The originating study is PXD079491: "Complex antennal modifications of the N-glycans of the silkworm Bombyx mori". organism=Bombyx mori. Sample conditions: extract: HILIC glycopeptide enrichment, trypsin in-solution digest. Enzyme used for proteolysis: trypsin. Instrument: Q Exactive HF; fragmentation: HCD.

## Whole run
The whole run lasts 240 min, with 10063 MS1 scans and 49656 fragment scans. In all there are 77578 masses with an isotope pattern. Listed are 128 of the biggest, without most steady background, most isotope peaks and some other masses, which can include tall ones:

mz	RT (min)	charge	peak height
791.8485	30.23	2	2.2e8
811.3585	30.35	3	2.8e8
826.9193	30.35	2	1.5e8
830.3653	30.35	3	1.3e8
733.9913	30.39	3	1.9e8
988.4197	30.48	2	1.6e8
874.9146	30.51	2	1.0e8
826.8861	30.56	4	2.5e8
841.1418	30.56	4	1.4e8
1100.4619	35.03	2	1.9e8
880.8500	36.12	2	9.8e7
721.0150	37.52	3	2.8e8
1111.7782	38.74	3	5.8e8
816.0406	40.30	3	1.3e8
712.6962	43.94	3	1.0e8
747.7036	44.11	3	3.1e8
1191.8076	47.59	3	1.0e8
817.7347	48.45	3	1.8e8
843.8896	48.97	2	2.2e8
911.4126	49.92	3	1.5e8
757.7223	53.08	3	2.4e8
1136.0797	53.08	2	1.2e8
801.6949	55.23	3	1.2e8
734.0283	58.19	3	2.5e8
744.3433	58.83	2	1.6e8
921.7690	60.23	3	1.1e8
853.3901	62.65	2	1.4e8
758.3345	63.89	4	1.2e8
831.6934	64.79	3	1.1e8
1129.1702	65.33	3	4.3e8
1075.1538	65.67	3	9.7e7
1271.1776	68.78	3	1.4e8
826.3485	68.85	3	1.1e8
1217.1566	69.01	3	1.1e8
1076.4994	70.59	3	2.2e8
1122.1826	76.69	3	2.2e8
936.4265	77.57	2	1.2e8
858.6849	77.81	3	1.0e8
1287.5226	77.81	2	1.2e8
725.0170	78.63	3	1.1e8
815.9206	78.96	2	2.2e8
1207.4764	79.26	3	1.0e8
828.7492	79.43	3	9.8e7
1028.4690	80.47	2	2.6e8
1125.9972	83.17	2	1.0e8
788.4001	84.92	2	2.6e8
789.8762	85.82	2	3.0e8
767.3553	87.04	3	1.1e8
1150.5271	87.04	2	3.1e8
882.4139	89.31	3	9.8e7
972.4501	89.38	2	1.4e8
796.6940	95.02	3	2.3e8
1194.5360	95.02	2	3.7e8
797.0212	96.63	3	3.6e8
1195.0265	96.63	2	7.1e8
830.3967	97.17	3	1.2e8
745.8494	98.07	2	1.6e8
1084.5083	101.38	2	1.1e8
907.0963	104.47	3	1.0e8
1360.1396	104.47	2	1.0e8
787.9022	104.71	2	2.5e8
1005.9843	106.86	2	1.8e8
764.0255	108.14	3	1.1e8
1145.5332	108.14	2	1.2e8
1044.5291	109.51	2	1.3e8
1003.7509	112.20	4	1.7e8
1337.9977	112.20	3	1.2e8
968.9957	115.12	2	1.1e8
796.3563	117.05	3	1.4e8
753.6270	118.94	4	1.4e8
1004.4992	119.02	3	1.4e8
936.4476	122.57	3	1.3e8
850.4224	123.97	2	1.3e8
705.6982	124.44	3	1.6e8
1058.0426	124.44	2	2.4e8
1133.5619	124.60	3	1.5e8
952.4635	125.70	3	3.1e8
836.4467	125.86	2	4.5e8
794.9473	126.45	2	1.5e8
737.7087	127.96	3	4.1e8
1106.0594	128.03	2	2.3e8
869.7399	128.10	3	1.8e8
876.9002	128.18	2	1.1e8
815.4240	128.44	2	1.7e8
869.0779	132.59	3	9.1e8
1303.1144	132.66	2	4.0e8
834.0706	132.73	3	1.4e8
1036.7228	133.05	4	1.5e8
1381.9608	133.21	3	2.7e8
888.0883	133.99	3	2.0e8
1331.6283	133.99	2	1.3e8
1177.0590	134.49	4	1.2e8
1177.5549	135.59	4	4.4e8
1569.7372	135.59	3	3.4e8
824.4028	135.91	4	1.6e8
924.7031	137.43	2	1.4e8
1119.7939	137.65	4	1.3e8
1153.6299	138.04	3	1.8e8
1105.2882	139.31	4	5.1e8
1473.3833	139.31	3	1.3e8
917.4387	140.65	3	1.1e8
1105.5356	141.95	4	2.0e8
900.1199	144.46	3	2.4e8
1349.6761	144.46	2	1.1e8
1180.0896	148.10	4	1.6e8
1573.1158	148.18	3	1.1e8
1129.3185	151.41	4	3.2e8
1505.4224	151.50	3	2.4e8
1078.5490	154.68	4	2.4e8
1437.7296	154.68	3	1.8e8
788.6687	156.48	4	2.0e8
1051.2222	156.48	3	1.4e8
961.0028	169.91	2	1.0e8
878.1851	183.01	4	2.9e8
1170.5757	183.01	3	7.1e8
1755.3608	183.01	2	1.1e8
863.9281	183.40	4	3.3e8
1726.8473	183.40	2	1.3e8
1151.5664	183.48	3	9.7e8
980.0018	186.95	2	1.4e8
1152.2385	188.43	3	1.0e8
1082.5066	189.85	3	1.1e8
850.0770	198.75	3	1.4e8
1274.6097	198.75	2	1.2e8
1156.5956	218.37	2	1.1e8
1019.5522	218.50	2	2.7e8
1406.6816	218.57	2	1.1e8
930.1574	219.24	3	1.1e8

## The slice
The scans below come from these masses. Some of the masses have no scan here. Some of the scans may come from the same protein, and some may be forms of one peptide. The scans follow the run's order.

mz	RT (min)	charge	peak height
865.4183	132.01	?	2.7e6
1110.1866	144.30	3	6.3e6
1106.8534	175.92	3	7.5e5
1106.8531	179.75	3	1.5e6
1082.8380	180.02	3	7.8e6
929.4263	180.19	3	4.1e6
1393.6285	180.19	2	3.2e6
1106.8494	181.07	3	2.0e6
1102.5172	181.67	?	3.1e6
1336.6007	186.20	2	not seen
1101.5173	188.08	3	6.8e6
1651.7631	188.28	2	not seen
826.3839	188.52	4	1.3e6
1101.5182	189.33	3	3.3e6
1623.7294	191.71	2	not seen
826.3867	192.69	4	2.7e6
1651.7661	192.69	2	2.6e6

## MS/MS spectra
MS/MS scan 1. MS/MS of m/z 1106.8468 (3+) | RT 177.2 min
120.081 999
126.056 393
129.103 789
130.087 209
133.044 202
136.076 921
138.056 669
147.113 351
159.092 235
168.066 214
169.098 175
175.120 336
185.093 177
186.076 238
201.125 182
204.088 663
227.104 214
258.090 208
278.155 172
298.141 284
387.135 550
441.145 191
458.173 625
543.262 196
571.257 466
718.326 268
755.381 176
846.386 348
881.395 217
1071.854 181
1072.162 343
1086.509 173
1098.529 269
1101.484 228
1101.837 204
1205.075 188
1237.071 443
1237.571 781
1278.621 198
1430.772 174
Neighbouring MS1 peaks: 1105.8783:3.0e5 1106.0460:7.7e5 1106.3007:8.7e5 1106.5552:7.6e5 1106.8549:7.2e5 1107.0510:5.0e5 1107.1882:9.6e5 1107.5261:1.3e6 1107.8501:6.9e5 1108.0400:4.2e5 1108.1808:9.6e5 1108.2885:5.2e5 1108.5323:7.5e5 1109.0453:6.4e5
Peak identities: y1 at 147.113, y2 at 278.155, y6 at 755.381, y10 at 1278.621, y21(2+) at 1237.071, b2 at 258.090, b3 at 387.135, b4 at 458.173, b5 at 571.257, b6 at 718.326, b7 at 846.386, y1-H2O at 129.103, y1-NH3 at 130.087, y21-CH4SO(2+) at 1205.075, a1 at 133.044, a5 at 543.262, internal PS at 185.093, internal TV at 201.125, internal PE at 227.104, internal PEA at 298.141, Imm-F at 120.081, Imm-Y at 136.076, y21(2+) 13C at 1237.571
Hits:
1. C[+57.0215]PEALFQPSFLGM[+15.9949]ESC[+57.0215]GIH[+57.0215]ETVYNSIMK (0.30)
2. another sequence or form (0.70)

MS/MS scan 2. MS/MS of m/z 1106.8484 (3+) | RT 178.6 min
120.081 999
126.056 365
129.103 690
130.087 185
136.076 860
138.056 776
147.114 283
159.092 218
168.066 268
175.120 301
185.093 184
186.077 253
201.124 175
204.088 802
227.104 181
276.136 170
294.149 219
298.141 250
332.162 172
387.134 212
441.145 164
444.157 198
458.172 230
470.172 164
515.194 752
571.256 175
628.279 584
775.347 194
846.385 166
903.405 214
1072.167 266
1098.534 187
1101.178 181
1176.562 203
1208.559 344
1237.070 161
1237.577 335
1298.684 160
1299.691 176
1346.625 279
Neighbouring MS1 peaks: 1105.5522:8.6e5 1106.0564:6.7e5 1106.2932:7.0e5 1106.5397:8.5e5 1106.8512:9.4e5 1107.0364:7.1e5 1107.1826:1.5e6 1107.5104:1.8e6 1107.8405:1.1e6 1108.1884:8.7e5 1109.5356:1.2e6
Peak identities: y1 at 147.114, y2 at 294.149, y21(2+) at 1208.559, b3 at 444.157, b4 at 515.194, b5 at 628.279, b6 at 775.347, b7 at 903.405, y1-H2O at 129.103, y1-NH3 at 130.087, y2-H2O at 276.136, y21-CH4SO(2+) at 1176.562, internal PS at 185.093, internal TV at 201.124, internal PE at 227.104, internal PEA at 298.141, internal PSF at 332.162, Imm-F at 120.081, Imm-Y at 136.076
Hits:
1. [+57.0215]-C[+57.0215]PEALFQPSFLGMESC[+57.0215]GIHETVYNSIM[+15.9949]K (0.35)
2. another sequence or form (0.65)

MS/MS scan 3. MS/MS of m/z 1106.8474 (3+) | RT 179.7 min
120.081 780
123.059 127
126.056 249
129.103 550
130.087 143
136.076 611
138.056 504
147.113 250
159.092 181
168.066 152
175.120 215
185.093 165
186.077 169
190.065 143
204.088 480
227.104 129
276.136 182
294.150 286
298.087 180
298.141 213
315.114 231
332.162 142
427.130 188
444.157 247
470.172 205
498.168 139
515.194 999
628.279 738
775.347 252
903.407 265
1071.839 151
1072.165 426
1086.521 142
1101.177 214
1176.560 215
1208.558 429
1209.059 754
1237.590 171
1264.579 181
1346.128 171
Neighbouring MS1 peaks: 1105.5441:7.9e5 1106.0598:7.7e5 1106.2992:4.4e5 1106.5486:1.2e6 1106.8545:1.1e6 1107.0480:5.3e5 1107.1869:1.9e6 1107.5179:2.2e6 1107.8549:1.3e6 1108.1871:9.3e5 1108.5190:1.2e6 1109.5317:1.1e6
Peak identities: y1 at 147.113, y2 at 294.150, y10 at 1237.590, y21(2+) at 1208.558, y23(2+) at 1346.128, b2 at 315.114, b3 at 444.157, b4 at 515.194, b5 at 628.279, b6 at 775.347, b7 at 903.407, y1-H2O at 129.103, y1-NH3 at 130.087, y21-CH4SO(2+) at 1176.560, a1 at 190.065, internal PS at 185.093, internal PE at 227.104, internal FQ at 276.136, internal PEA at 298.141, internal PSF at 332.162, Imm-F at 120.081, Imm-Y at 136.076, y21(2+) 13C at 1209.059
Hits:
1. [+57.0215]-C[+57.0215]PEALFQPSFLGMESC[+57.0215]GIHETVYNSIM[+15.9949]K (0.35)
2. another sequence or form (0.65)

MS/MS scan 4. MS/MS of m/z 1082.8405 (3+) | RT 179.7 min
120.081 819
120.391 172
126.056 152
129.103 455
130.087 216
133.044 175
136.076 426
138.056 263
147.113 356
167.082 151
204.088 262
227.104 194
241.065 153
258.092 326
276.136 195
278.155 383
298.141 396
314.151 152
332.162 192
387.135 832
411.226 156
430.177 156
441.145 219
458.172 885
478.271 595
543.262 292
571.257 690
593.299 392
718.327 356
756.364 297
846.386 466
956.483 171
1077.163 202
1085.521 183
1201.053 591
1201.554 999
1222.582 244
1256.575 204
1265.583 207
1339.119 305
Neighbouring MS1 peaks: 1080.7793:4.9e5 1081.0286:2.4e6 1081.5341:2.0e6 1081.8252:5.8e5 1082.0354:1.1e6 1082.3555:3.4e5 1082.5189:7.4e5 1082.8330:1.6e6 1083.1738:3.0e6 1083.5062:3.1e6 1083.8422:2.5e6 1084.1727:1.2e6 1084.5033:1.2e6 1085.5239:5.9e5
Peak identities: y1 at 147.113, y2 at 278.155, y4 at 478.271, y5 at 593.299, y6 at 756.364, y8 at 956.483, y9 at 1085.521, y9(2+) at 543.262, y10 at 1222.582, y21(2+) at 1201.053, b2 at 258.092, b3 at 387.135, b4 at 458.172, b5 at 571.257, b6 at 718.327, b7 at 846.386, y1-H2O at 129.103, y1-NH3 at 130.087, y22-NH3(2+) at 1256.575, a1 at 133.044, a4 at 430.177, p-NH3(3+) at 1077.163, internal PE at 227.104, internal FQ at 276.136, internal PEA at 298.141, internal PSF-H2O at 314.151, internal PSF at 332.162, internal PEAL at 411.226, Imm-F at 120.081, Imm-Y at 136.076, y21(2+) 13C at 1201.554
Hits:
1. C[+57.0215]PEALFQPSFLGMESC[+57.0215]GIHETVYN[+0.9840]SIMK (0.99)

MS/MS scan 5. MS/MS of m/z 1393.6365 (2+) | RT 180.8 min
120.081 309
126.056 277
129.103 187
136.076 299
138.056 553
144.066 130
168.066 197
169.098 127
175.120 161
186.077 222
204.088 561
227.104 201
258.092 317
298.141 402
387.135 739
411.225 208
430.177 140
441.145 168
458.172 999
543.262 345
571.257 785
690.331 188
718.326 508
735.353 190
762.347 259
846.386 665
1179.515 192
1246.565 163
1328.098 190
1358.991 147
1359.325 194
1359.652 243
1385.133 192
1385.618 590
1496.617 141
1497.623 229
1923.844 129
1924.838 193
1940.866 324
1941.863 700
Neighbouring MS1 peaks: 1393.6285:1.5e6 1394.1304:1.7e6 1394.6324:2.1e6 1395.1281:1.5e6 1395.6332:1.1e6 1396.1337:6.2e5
Relative to scan 4, the neutral mass is about 460.24 Da lighter. The peaks in common include scan 4's b2, b3, b4, b5, b6 and b7. Shifted by that mass: that scan's y10 to 762.347 (y6 here).
Peak identities: y6 at 762.347, y10 at 1179.515, y13 at 1496.617, y17 at 1940.866, b2 at 258.092, b3 at 387.135, b4 at 458.172, b5 at 571.257, b6 at 718.326, b7 at 846.386, y17-NH3 at 1923.844, a4 at 430.177, a5 at 543.262, a6 at 690.331, internal PE at 227.104, internal PEA at 298.141, internal PEAL at 411.225, Imm-F at 120.081, Imm-Y at 136.076, y13 13C at 1497.623, y17-NH3 13C at 1924.838, y17 13C at 1941.863
Hits:
1. C[+57.0215]PEALFQPSFLGMESC[+57.0215]GIHETVYN (0.90)

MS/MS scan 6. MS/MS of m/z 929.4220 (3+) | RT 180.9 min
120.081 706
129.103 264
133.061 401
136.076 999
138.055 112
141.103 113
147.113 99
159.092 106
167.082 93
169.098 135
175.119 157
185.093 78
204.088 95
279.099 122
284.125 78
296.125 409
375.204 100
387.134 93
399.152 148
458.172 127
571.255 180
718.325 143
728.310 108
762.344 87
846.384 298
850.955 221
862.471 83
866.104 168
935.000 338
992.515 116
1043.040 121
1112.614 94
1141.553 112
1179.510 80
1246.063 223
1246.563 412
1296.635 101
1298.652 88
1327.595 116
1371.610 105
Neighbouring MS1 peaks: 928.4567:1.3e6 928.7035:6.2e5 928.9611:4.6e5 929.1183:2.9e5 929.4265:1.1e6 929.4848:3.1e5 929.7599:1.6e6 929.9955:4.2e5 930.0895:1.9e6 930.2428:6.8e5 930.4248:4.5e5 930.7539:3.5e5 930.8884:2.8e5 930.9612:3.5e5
The same neutral mass as scan 5, at another charge and at about the same time. The peaks in common include scan 5's b3, b4, b5, b6, b7, y6 and y10.
Peak identities: y1 at 133.061, y2 at 296.125, y6 at 762.344, y10 at 1179.510, b3 at 387.134, b4 at 458.172, b5 at 571.255, b6 at 718.325, b7 at 846.384, b22(2+) at 1246.063, b23(2+) at 1327.595, y2-NH3 at 279.099, internal PS-H2O at 167.082, internal PS at 185.093, Imm-F at 120.081, Imm-Y at 136.076, b22(2+) 13C at 1246.563
Hits:
1. C[+57.0215]PEALFQPSFLGMESC[+57.0215]GIHETVYN (0.90)

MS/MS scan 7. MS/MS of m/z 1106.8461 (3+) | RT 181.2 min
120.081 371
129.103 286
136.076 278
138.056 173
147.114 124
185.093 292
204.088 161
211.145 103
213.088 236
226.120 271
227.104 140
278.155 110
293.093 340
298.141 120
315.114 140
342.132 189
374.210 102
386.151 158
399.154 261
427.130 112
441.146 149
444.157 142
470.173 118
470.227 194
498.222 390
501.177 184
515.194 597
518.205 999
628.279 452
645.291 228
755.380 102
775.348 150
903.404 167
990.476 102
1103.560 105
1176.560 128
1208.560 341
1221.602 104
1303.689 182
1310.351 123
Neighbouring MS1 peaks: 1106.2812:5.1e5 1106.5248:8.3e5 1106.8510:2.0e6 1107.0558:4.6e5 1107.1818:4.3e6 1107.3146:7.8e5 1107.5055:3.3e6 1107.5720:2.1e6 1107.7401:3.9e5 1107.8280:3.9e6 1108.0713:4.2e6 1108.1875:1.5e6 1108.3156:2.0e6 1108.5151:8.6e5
Peak identities: y1 at 147.114, y2 at 278.155, y6 at 755.380, y10 at 1221.602, y21(2+) at 1208.560, b2 at 315.114, b3 at 444.157, b4 at 515.194, b5 at 628.279, b6 at 775.348, b7 at 903.404, y1-H2O at 129.103, y3-NH3 at 374.210, y21-CH4SO(2+) at 1176.560, internal PEA at 298.141, Imm-F at 120.081, Imm-Y at 136.076
Hits:
1. [+57.0215]-C[+57.0215]PEALFQPSFLGM[+15.9949]ESC[+57.0215]GIHETVYNSIMK (0.35)
2. [+57.0215]-C[+57.0215]PEALFQP[+15.9949]SFLGMESC[+57.0215]GIHETVYNSIMK (0.05)
3. another sequence or form (0.60)
Positional isomers that this scan does not fully resolve.

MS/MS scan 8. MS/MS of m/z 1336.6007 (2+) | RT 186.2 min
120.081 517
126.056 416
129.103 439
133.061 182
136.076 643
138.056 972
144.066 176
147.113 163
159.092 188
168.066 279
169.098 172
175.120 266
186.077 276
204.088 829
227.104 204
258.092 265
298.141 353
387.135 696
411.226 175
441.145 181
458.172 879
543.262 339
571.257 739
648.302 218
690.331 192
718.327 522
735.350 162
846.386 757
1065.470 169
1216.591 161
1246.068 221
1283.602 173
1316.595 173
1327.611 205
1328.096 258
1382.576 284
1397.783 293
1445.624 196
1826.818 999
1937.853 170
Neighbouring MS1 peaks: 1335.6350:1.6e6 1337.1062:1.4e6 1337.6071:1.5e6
Compared with scan 6, this peptide measures about 114.06 Da lighter. The peaks in common include scan 6's b3, b4, b5, b6, b7 and b22(2+). Shifted by that mass: that scan's y6 to 648.302 (y5 here), y10 to 1065.470 (y9 here).
Peak identities: y5 at 648.302, y9 at 1065.470, y12 at 1382.576, y16 at 1826.818, b2 at 258.092, b3 at 387.135, b4 at 458.172, b5 at 571.257, b6 at 718.327, b7 at 846.386, b22(2+) at 1246.068, y17-NH3 at 1937.853, a5 at 543.262, a6 at 690.331, p-NH3(2+) at 1328.096, internal PE at 227.104, internal PEA at 298.141, internal PEAL at 411.226, Imm-F at 120.081, Imm-Y at 136.076
Hits:
1. C[+57.0215]PEALFQPSFLGMESC[+57.0215]GIHETVY (0.90)

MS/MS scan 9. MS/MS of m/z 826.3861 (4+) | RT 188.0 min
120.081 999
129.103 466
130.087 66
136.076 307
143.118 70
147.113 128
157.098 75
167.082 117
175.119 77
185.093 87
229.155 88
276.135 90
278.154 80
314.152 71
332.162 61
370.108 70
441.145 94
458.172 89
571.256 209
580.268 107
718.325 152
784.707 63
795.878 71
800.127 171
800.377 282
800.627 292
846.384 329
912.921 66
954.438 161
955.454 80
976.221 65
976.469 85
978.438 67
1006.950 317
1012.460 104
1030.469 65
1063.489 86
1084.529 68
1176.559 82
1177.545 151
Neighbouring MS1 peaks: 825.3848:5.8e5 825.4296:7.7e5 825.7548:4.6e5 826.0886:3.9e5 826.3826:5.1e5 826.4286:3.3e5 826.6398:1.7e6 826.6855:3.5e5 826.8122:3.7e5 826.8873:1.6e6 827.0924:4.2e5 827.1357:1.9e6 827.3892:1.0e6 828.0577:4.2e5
Peak identities: y1 at 147.113, y2 at 278.154, y9 at 1084.529, y15(2+) at 912.921, y16(2+) at 978.438, y17(2+) at 1006.950, y18(2+) at 1063.489, b4 at 458.172, b5 at 571.256, b6 at 718.325, b7 at 846.384, b9 at 1030.469, b10 at 1177.545, y1-H2O at 129.103, y1-NH3 at 130.087, y13-H2O(2+) at 795.878, b9-H2O at 1012.460, internal PS-CO at 157.098, internal PS-H2O at 167.082, internal PS at 185.093, internal FQ at 276.135, internal PSF-H2O at 314.152, internal PSF at 332.162, Imm-F at 120.081, Imm-Y at 136.076
Hits:
1. C[+57.0215]PEALFQPSFLGMESC[+57.0215]GIH[+57.0215]ETVYNSIMK (0.30)
2. another sequence or form (0.70)

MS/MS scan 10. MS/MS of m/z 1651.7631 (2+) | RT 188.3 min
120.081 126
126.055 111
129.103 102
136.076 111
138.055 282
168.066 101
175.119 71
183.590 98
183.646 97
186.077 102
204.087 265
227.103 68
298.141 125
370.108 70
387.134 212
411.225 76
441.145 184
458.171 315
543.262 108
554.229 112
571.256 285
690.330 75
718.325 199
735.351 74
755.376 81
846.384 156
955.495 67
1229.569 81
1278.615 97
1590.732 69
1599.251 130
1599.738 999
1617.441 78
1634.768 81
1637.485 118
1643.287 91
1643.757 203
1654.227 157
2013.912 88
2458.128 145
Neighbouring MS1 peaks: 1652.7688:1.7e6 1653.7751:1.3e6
Peak identities: y6 at 755.376, y8 at 955.495, y10 at 1278.615, b3 at 387.134, b4 at 458.171, b5 at 571.256, b6 at 718.325, b7 at 846.384, y1-H2O at 129.103, y13-H2O at 1590.732, a5 at 543.262, a6 at 690.330, internal PEA at 298.141, internal PEAL at 411.225, Imm-F at 120.081, Imm-Y at 136.076
Hits:
1. C[+57.0215]PEALFQPSFLGMESC[+57.0215]GIH[+57.0215]ETVYNSIMK (0.35)
2. C[+57.0215]PEALFQPSFLGMESC[+57.0215]GIHE[+57.0215]TVYNSIMK (0.05)
3. another sequence or form (0.60)
Positional isomers that this scan does not fully resolve.

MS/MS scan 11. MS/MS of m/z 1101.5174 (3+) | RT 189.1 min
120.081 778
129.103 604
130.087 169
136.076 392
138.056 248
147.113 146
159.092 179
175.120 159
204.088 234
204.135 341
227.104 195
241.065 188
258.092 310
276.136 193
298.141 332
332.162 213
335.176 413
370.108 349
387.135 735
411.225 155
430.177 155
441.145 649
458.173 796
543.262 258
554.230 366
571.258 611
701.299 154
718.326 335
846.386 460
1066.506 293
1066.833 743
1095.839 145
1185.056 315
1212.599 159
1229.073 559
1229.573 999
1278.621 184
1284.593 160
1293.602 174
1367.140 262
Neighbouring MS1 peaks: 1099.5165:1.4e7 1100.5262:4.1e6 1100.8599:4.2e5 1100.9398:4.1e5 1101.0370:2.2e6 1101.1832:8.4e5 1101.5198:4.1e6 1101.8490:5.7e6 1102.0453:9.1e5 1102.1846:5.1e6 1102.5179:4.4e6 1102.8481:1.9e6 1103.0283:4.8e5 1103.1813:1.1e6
Peak identities: y1 at 147.113, y2 at 335.176, y10 at 1278.621, y21(2+) at 1229.073, b2 at 258.092, b3 at 387.135, b4 at 458.173, b5 at 571.258, b6 at 718.326, b7 at 846.386, y1-H2O at 129.103, y1-NH3 at 130.087, y22-NH3(2+) at 1284.593, a4 at 430.177, a5 at 543.262, p-NH3(3+) at 1095.839, internal PE at 227.104, internal FQ at 276.136, internal PEA at 298.141, internal PSF at 332.162, internal PEAL at 411.225, Imm-F at 120.081, Imm-Y at 136.076, y21(2+) 13C at 1229.573
Hits:
1. C[+57.0215]PEALFQPSFLGMESC[+57.0215]GIHETVYNSIM[+57.0215]K (0.20)
2. C[+57.0215]PEALFQPSFLGMESC[+57.0215]GIH[+57.0215]ETVYNSIMK (0.15)
3. another sequence or form (0.65)
Positional isomers that this scan does not fully resolve.

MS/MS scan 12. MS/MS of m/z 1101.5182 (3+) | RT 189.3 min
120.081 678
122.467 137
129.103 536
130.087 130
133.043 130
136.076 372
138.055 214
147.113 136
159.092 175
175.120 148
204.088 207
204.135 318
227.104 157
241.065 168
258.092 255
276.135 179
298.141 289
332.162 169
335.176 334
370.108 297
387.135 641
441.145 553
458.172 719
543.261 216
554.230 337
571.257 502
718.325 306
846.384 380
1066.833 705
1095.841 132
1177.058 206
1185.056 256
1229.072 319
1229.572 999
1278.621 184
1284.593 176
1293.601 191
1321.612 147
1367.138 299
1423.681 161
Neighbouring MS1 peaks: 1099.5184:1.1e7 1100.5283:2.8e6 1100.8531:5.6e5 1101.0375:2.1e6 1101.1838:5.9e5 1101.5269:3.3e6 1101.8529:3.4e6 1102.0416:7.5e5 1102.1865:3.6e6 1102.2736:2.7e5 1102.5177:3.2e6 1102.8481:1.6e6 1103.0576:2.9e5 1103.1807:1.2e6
Peak identities: y1 at 147.113, y2 at 335.176, y10 at 1278.621, y21(2+) at 1229.072, b2 at 258.092, b3 at 387.135, b4 at 458.172, b5 at 571.257, b6 at 718.325, b7 at 846.384, y1-H2O at 129.103, y1-NH3 at 130.087, y22-NH3(2+) at 1284.593, a1 at 133.043, a5 at 543.261, p-NH3(3+) at 1095.841, internal PE at 227.104, internal FQ at 276.135, internal PEA at 298.141, internal PSF at 332.162, Imm-F at 120.081, Imm-Y at 136.076
Hits:
1. C[+57.0215]PEALFQPSFLGMESC[+57.0215]GIHETVYNSIM[+57.0215]K (0.20)
2. C[+57.0215]PEALFQPSFLGMESC[+57.0215]GIH[+57.0215]ETVYNSIMK (0.15)
3. another sequence or form (0.65)
Positional isomers that this scan does not fully resolve.

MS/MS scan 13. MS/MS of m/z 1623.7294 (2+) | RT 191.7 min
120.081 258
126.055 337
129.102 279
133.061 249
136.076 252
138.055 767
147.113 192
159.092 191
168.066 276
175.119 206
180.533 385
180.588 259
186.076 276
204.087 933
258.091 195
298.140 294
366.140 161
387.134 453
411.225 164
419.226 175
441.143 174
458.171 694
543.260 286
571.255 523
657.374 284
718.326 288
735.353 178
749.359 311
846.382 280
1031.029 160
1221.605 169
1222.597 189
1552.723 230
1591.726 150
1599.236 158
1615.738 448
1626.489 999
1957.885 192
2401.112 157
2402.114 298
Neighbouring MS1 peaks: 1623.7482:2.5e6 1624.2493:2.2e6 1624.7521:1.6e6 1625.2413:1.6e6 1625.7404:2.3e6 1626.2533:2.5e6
The same neutral mass as scan 4, in a different charge state, but 12 min later. The peaks in common include that scan's b2, b3, b4, b5, b6, b7 and y1.
Peak identities: y1 at 147.113, y13 at 1552.723, y21 at 2401.112, b2 at 258.091, b3 at 387.134, b4 at 458.171, b5 at 571.255, b6 at 718.326, b7 at 846.382, y1-H2O at 129.102, a5 at 543.260, internal PEA at 298.140, internal PEAL at 411.225, Imm-F at 120.081, Imm-Y at 136.076, y21 13C at 2402.114
Hits:
1. C[+57.0215]PEALFQPSFLGMESC[+57.0215]GIHETVYN[+0.9840]SIMK (0.50)
2. another sequence or form (0.50)

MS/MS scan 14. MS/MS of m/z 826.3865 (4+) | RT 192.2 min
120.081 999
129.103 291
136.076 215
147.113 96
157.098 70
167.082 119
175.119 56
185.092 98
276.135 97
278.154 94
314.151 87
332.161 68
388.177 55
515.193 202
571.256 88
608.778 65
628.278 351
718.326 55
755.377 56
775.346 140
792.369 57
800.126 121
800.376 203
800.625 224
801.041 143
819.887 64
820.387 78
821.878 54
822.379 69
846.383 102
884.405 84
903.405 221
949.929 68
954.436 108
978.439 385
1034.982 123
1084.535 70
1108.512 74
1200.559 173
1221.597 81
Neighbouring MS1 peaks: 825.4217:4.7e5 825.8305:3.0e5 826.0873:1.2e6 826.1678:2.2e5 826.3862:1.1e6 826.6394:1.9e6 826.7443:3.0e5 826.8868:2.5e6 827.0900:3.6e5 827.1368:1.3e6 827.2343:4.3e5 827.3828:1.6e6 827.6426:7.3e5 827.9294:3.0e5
Peak identities: y1 at 147.113, y2 at 278.154, y6 at 755.377, y9 at 1084.535, y10 at 1221.597, y14(2+) at 819.887, y15(2+) at 884.405, y16(2+) at 949.929, y17(2+) at 978.439, y18(2+) at 1034.982, y19(2+) at 1108.512, y21(2+) at 1200.559, b4 at 515.193, b5 at 628.278, b6 at 775.346, b7 at 903.405, y1-H2O at 129.103, p-H2O(4+) at 821.878, internal PS-CO at 157.098, internal PS-H2O at 167.082, internal PS at 185.092, internal FQ at 276.135, internal PSF-H2O at 314.151, internal PSF at 332.161, Imm-F at 120.081, Imm-Y at 136.076, y14(2+) 13C at 820.387
Hits:
1. [+57.0215]-C[+57.0215]PEALFQPSFLGMESC[+57.0215]GIHETVYNSIMK (0.70)
2. another sequence or form (0.30)

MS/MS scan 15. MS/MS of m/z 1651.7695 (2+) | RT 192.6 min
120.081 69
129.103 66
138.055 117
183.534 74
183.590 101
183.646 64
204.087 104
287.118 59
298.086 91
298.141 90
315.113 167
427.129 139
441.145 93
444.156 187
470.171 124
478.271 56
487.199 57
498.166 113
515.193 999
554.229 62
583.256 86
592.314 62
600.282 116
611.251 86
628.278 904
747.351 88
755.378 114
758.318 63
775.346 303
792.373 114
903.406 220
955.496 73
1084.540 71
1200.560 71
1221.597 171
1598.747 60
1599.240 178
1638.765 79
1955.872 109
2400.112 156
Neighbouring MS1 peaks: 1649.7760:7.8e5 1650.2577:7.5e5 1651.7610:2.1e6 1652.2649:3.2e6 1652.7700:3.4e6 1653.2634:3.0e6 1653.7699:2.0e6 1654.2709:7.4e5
Peak identities: y4 at 478.271, y5 at 592.314, y6 at 755.378, y8 at 955.496, y9 at 1084.540, y10 at 1221.597, y14 at 1638.765, y17 at 1955.872, y21 at 2400.112, y21(2+) at 1200.560, b2 at 315.113, b3 at 444.156, b4 at 515.193, b5 at 628.278, b6 at 775.346, b7 at 903.406, y1-H2O at 129.103, a2 at 287.118, a4 at 487.199, a5 at 600.282, a6 at 747.351, internal PEA at 298.141, Imm-F at 120.081
Hits:
1. [+57.0215]-C[+57.0215]PEALFQPSFLGMESC[+57.0215]GIHETVYNSIMK (0.75)
2. another sequence or form (0.25)

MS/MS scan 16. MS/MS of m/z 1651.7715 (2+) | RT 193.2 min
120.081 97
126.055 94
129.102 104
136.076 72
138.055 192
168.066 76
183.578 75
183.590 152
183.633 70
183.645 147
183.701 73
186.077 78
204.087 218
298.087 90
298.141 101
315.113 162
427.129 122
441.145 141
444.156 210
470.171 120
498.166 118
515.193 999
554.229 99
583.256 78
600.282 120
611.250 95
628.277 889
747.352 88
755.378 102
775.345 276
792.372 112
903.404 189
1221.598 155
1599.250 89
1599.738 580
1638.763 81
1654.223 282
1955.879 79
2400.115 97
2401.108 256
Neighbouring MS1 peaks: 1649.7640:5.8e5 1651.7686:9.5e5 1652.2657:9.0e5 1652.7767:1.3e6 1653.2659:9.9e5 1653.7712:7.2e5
Peak identities: y6 at 755.378, y10 at 1221.598, y14 at 1638.763, y17 at 1955.879, y21 at 2400.115, b2 at 315.113, b3 at 444.156, b4 at 515.193, b5 at 628.277, b6 at 775.345, b7 at 903.404, y1-H2O at 129.102, a5 at 600.282, a6 at 747.352, internal PEA at 298.141, Imm-F at 120.081, Imm-Y at 136.076, y21 13C at 2401.108
Hits:
1. [+57.0215]-C[+57.0215]PEALFQPSFLGMESC[+57.0215]GIHETVYNSIMK (0.40)
2. another sequence or form (0.60)

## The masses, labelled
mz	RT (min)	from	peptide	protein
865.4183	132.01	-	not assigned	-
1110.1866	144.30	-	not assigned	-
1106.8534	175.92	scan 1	C[+57.0215]PEALFQPSFLGM[+15.9949]ESC[+57.0215]GIH[+57.0215]ETVYNSIMK (only a guess)	Actin, muscle-type A1 (P07836), if the peptide is right
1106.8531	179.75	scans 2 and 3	[+57.0215]-C[+57.0215]PEALFQPSFLGMESC[+57.0215]GIHETVYNSIM[+15.9949]K (only a guess)	Actin, muscle-type A1 (P07836), if the peptide is right
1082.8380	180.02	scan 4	C[+57.0215]PEALFQPSFLGMESC[+57.0215]GIHETVYN[+0.9840]SIMK	Actin, muscle-type A1 (P07836)
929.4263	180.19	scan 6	C[+57.0215]PEALFQPSFLGMESC[+57.0215]GIHETVYN	Actin, muscle-type A1 (P07836)
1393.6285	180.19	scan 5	C[+57.0215]PEALFQPSFLGMESC[+57.0215]GIHETVYN	Actin, muscle-type A1 (P07836)
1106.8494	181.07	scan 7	[+57.0215]-C[+57.0215]PEALFQPSFLGM[+15.9949]ESC[+57.0215]GIHETVYNSIMK (only a guess)	Actin, muscle-type A1 (P07836), if the peptide is right
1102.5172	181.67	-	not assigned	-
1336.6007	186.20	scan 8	C[+57.0215]PEALFQPSFLGMESC[+57.0215]GIHETVY	Actin, muscle-type A1 (P07836)
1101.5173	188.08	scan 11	C[+57.0215]PEALFQPSFLGMESC[+57.0215]GIHETVYNSIM[+57.0215]K (only a guess)	Actin, muscle-type A1 (P07836), if the peptide is right
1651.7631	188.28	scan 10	C[+57.0215]PEALFQPSFLGMESC[+57.0215]GIH[+57.0215]ETVYNSIMK (only a guess)	Actin, muscle-type A1 (P07836), if the peptide is right
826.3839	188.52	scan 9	C[+57.0215]PEALFQPSFLGMESC[+57.0215]GIH[+57.0215]ETVYNSIMK (only a guess)	Actin, muscle-type A1 (P07836), if the peptide is right
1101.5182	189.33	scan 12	C[+57.0215]PEALFQPSFLGMESC[+57.0215]GIHETVYNSIM[+57.0215]K (only a guess)	Actin, muscle-type A1 (P07836), if the peptide is right
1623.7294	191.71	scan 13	C[+57.0215]PEALFQPSFLGMESC[+57.0215]GIHETVYN[+0.9840]SIMK (uncertain)	Actin, muscle-type A1 (P07836), if the peptide is right
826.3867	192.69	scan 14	[+57.0215]-C[+57.0215]PEALFQPSFLGMESC[+57.0215]GIHETVYNSIMK (uncertain)	Actin, muscle-type A1 (P07836), if the peptide is right
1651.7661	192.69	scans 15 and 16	[+57.0215]-C[+57.0215]PEALFQPSFLGMESC[+57.0215]GIHETVYNSIMK (uncertain)	Actin, muscle-type A1 (P07836), if the peptide is right

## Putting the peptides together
- Scans 4, 5, 6 and 8: 3 peptides of Actin, muscle-type A1 (P07836). These scans cover residues 258-285 of its 376 residues. Scans 1, 2, 3, 7, 9, 10, 11, 12, 13, 14, 15 and 16 may belong here too.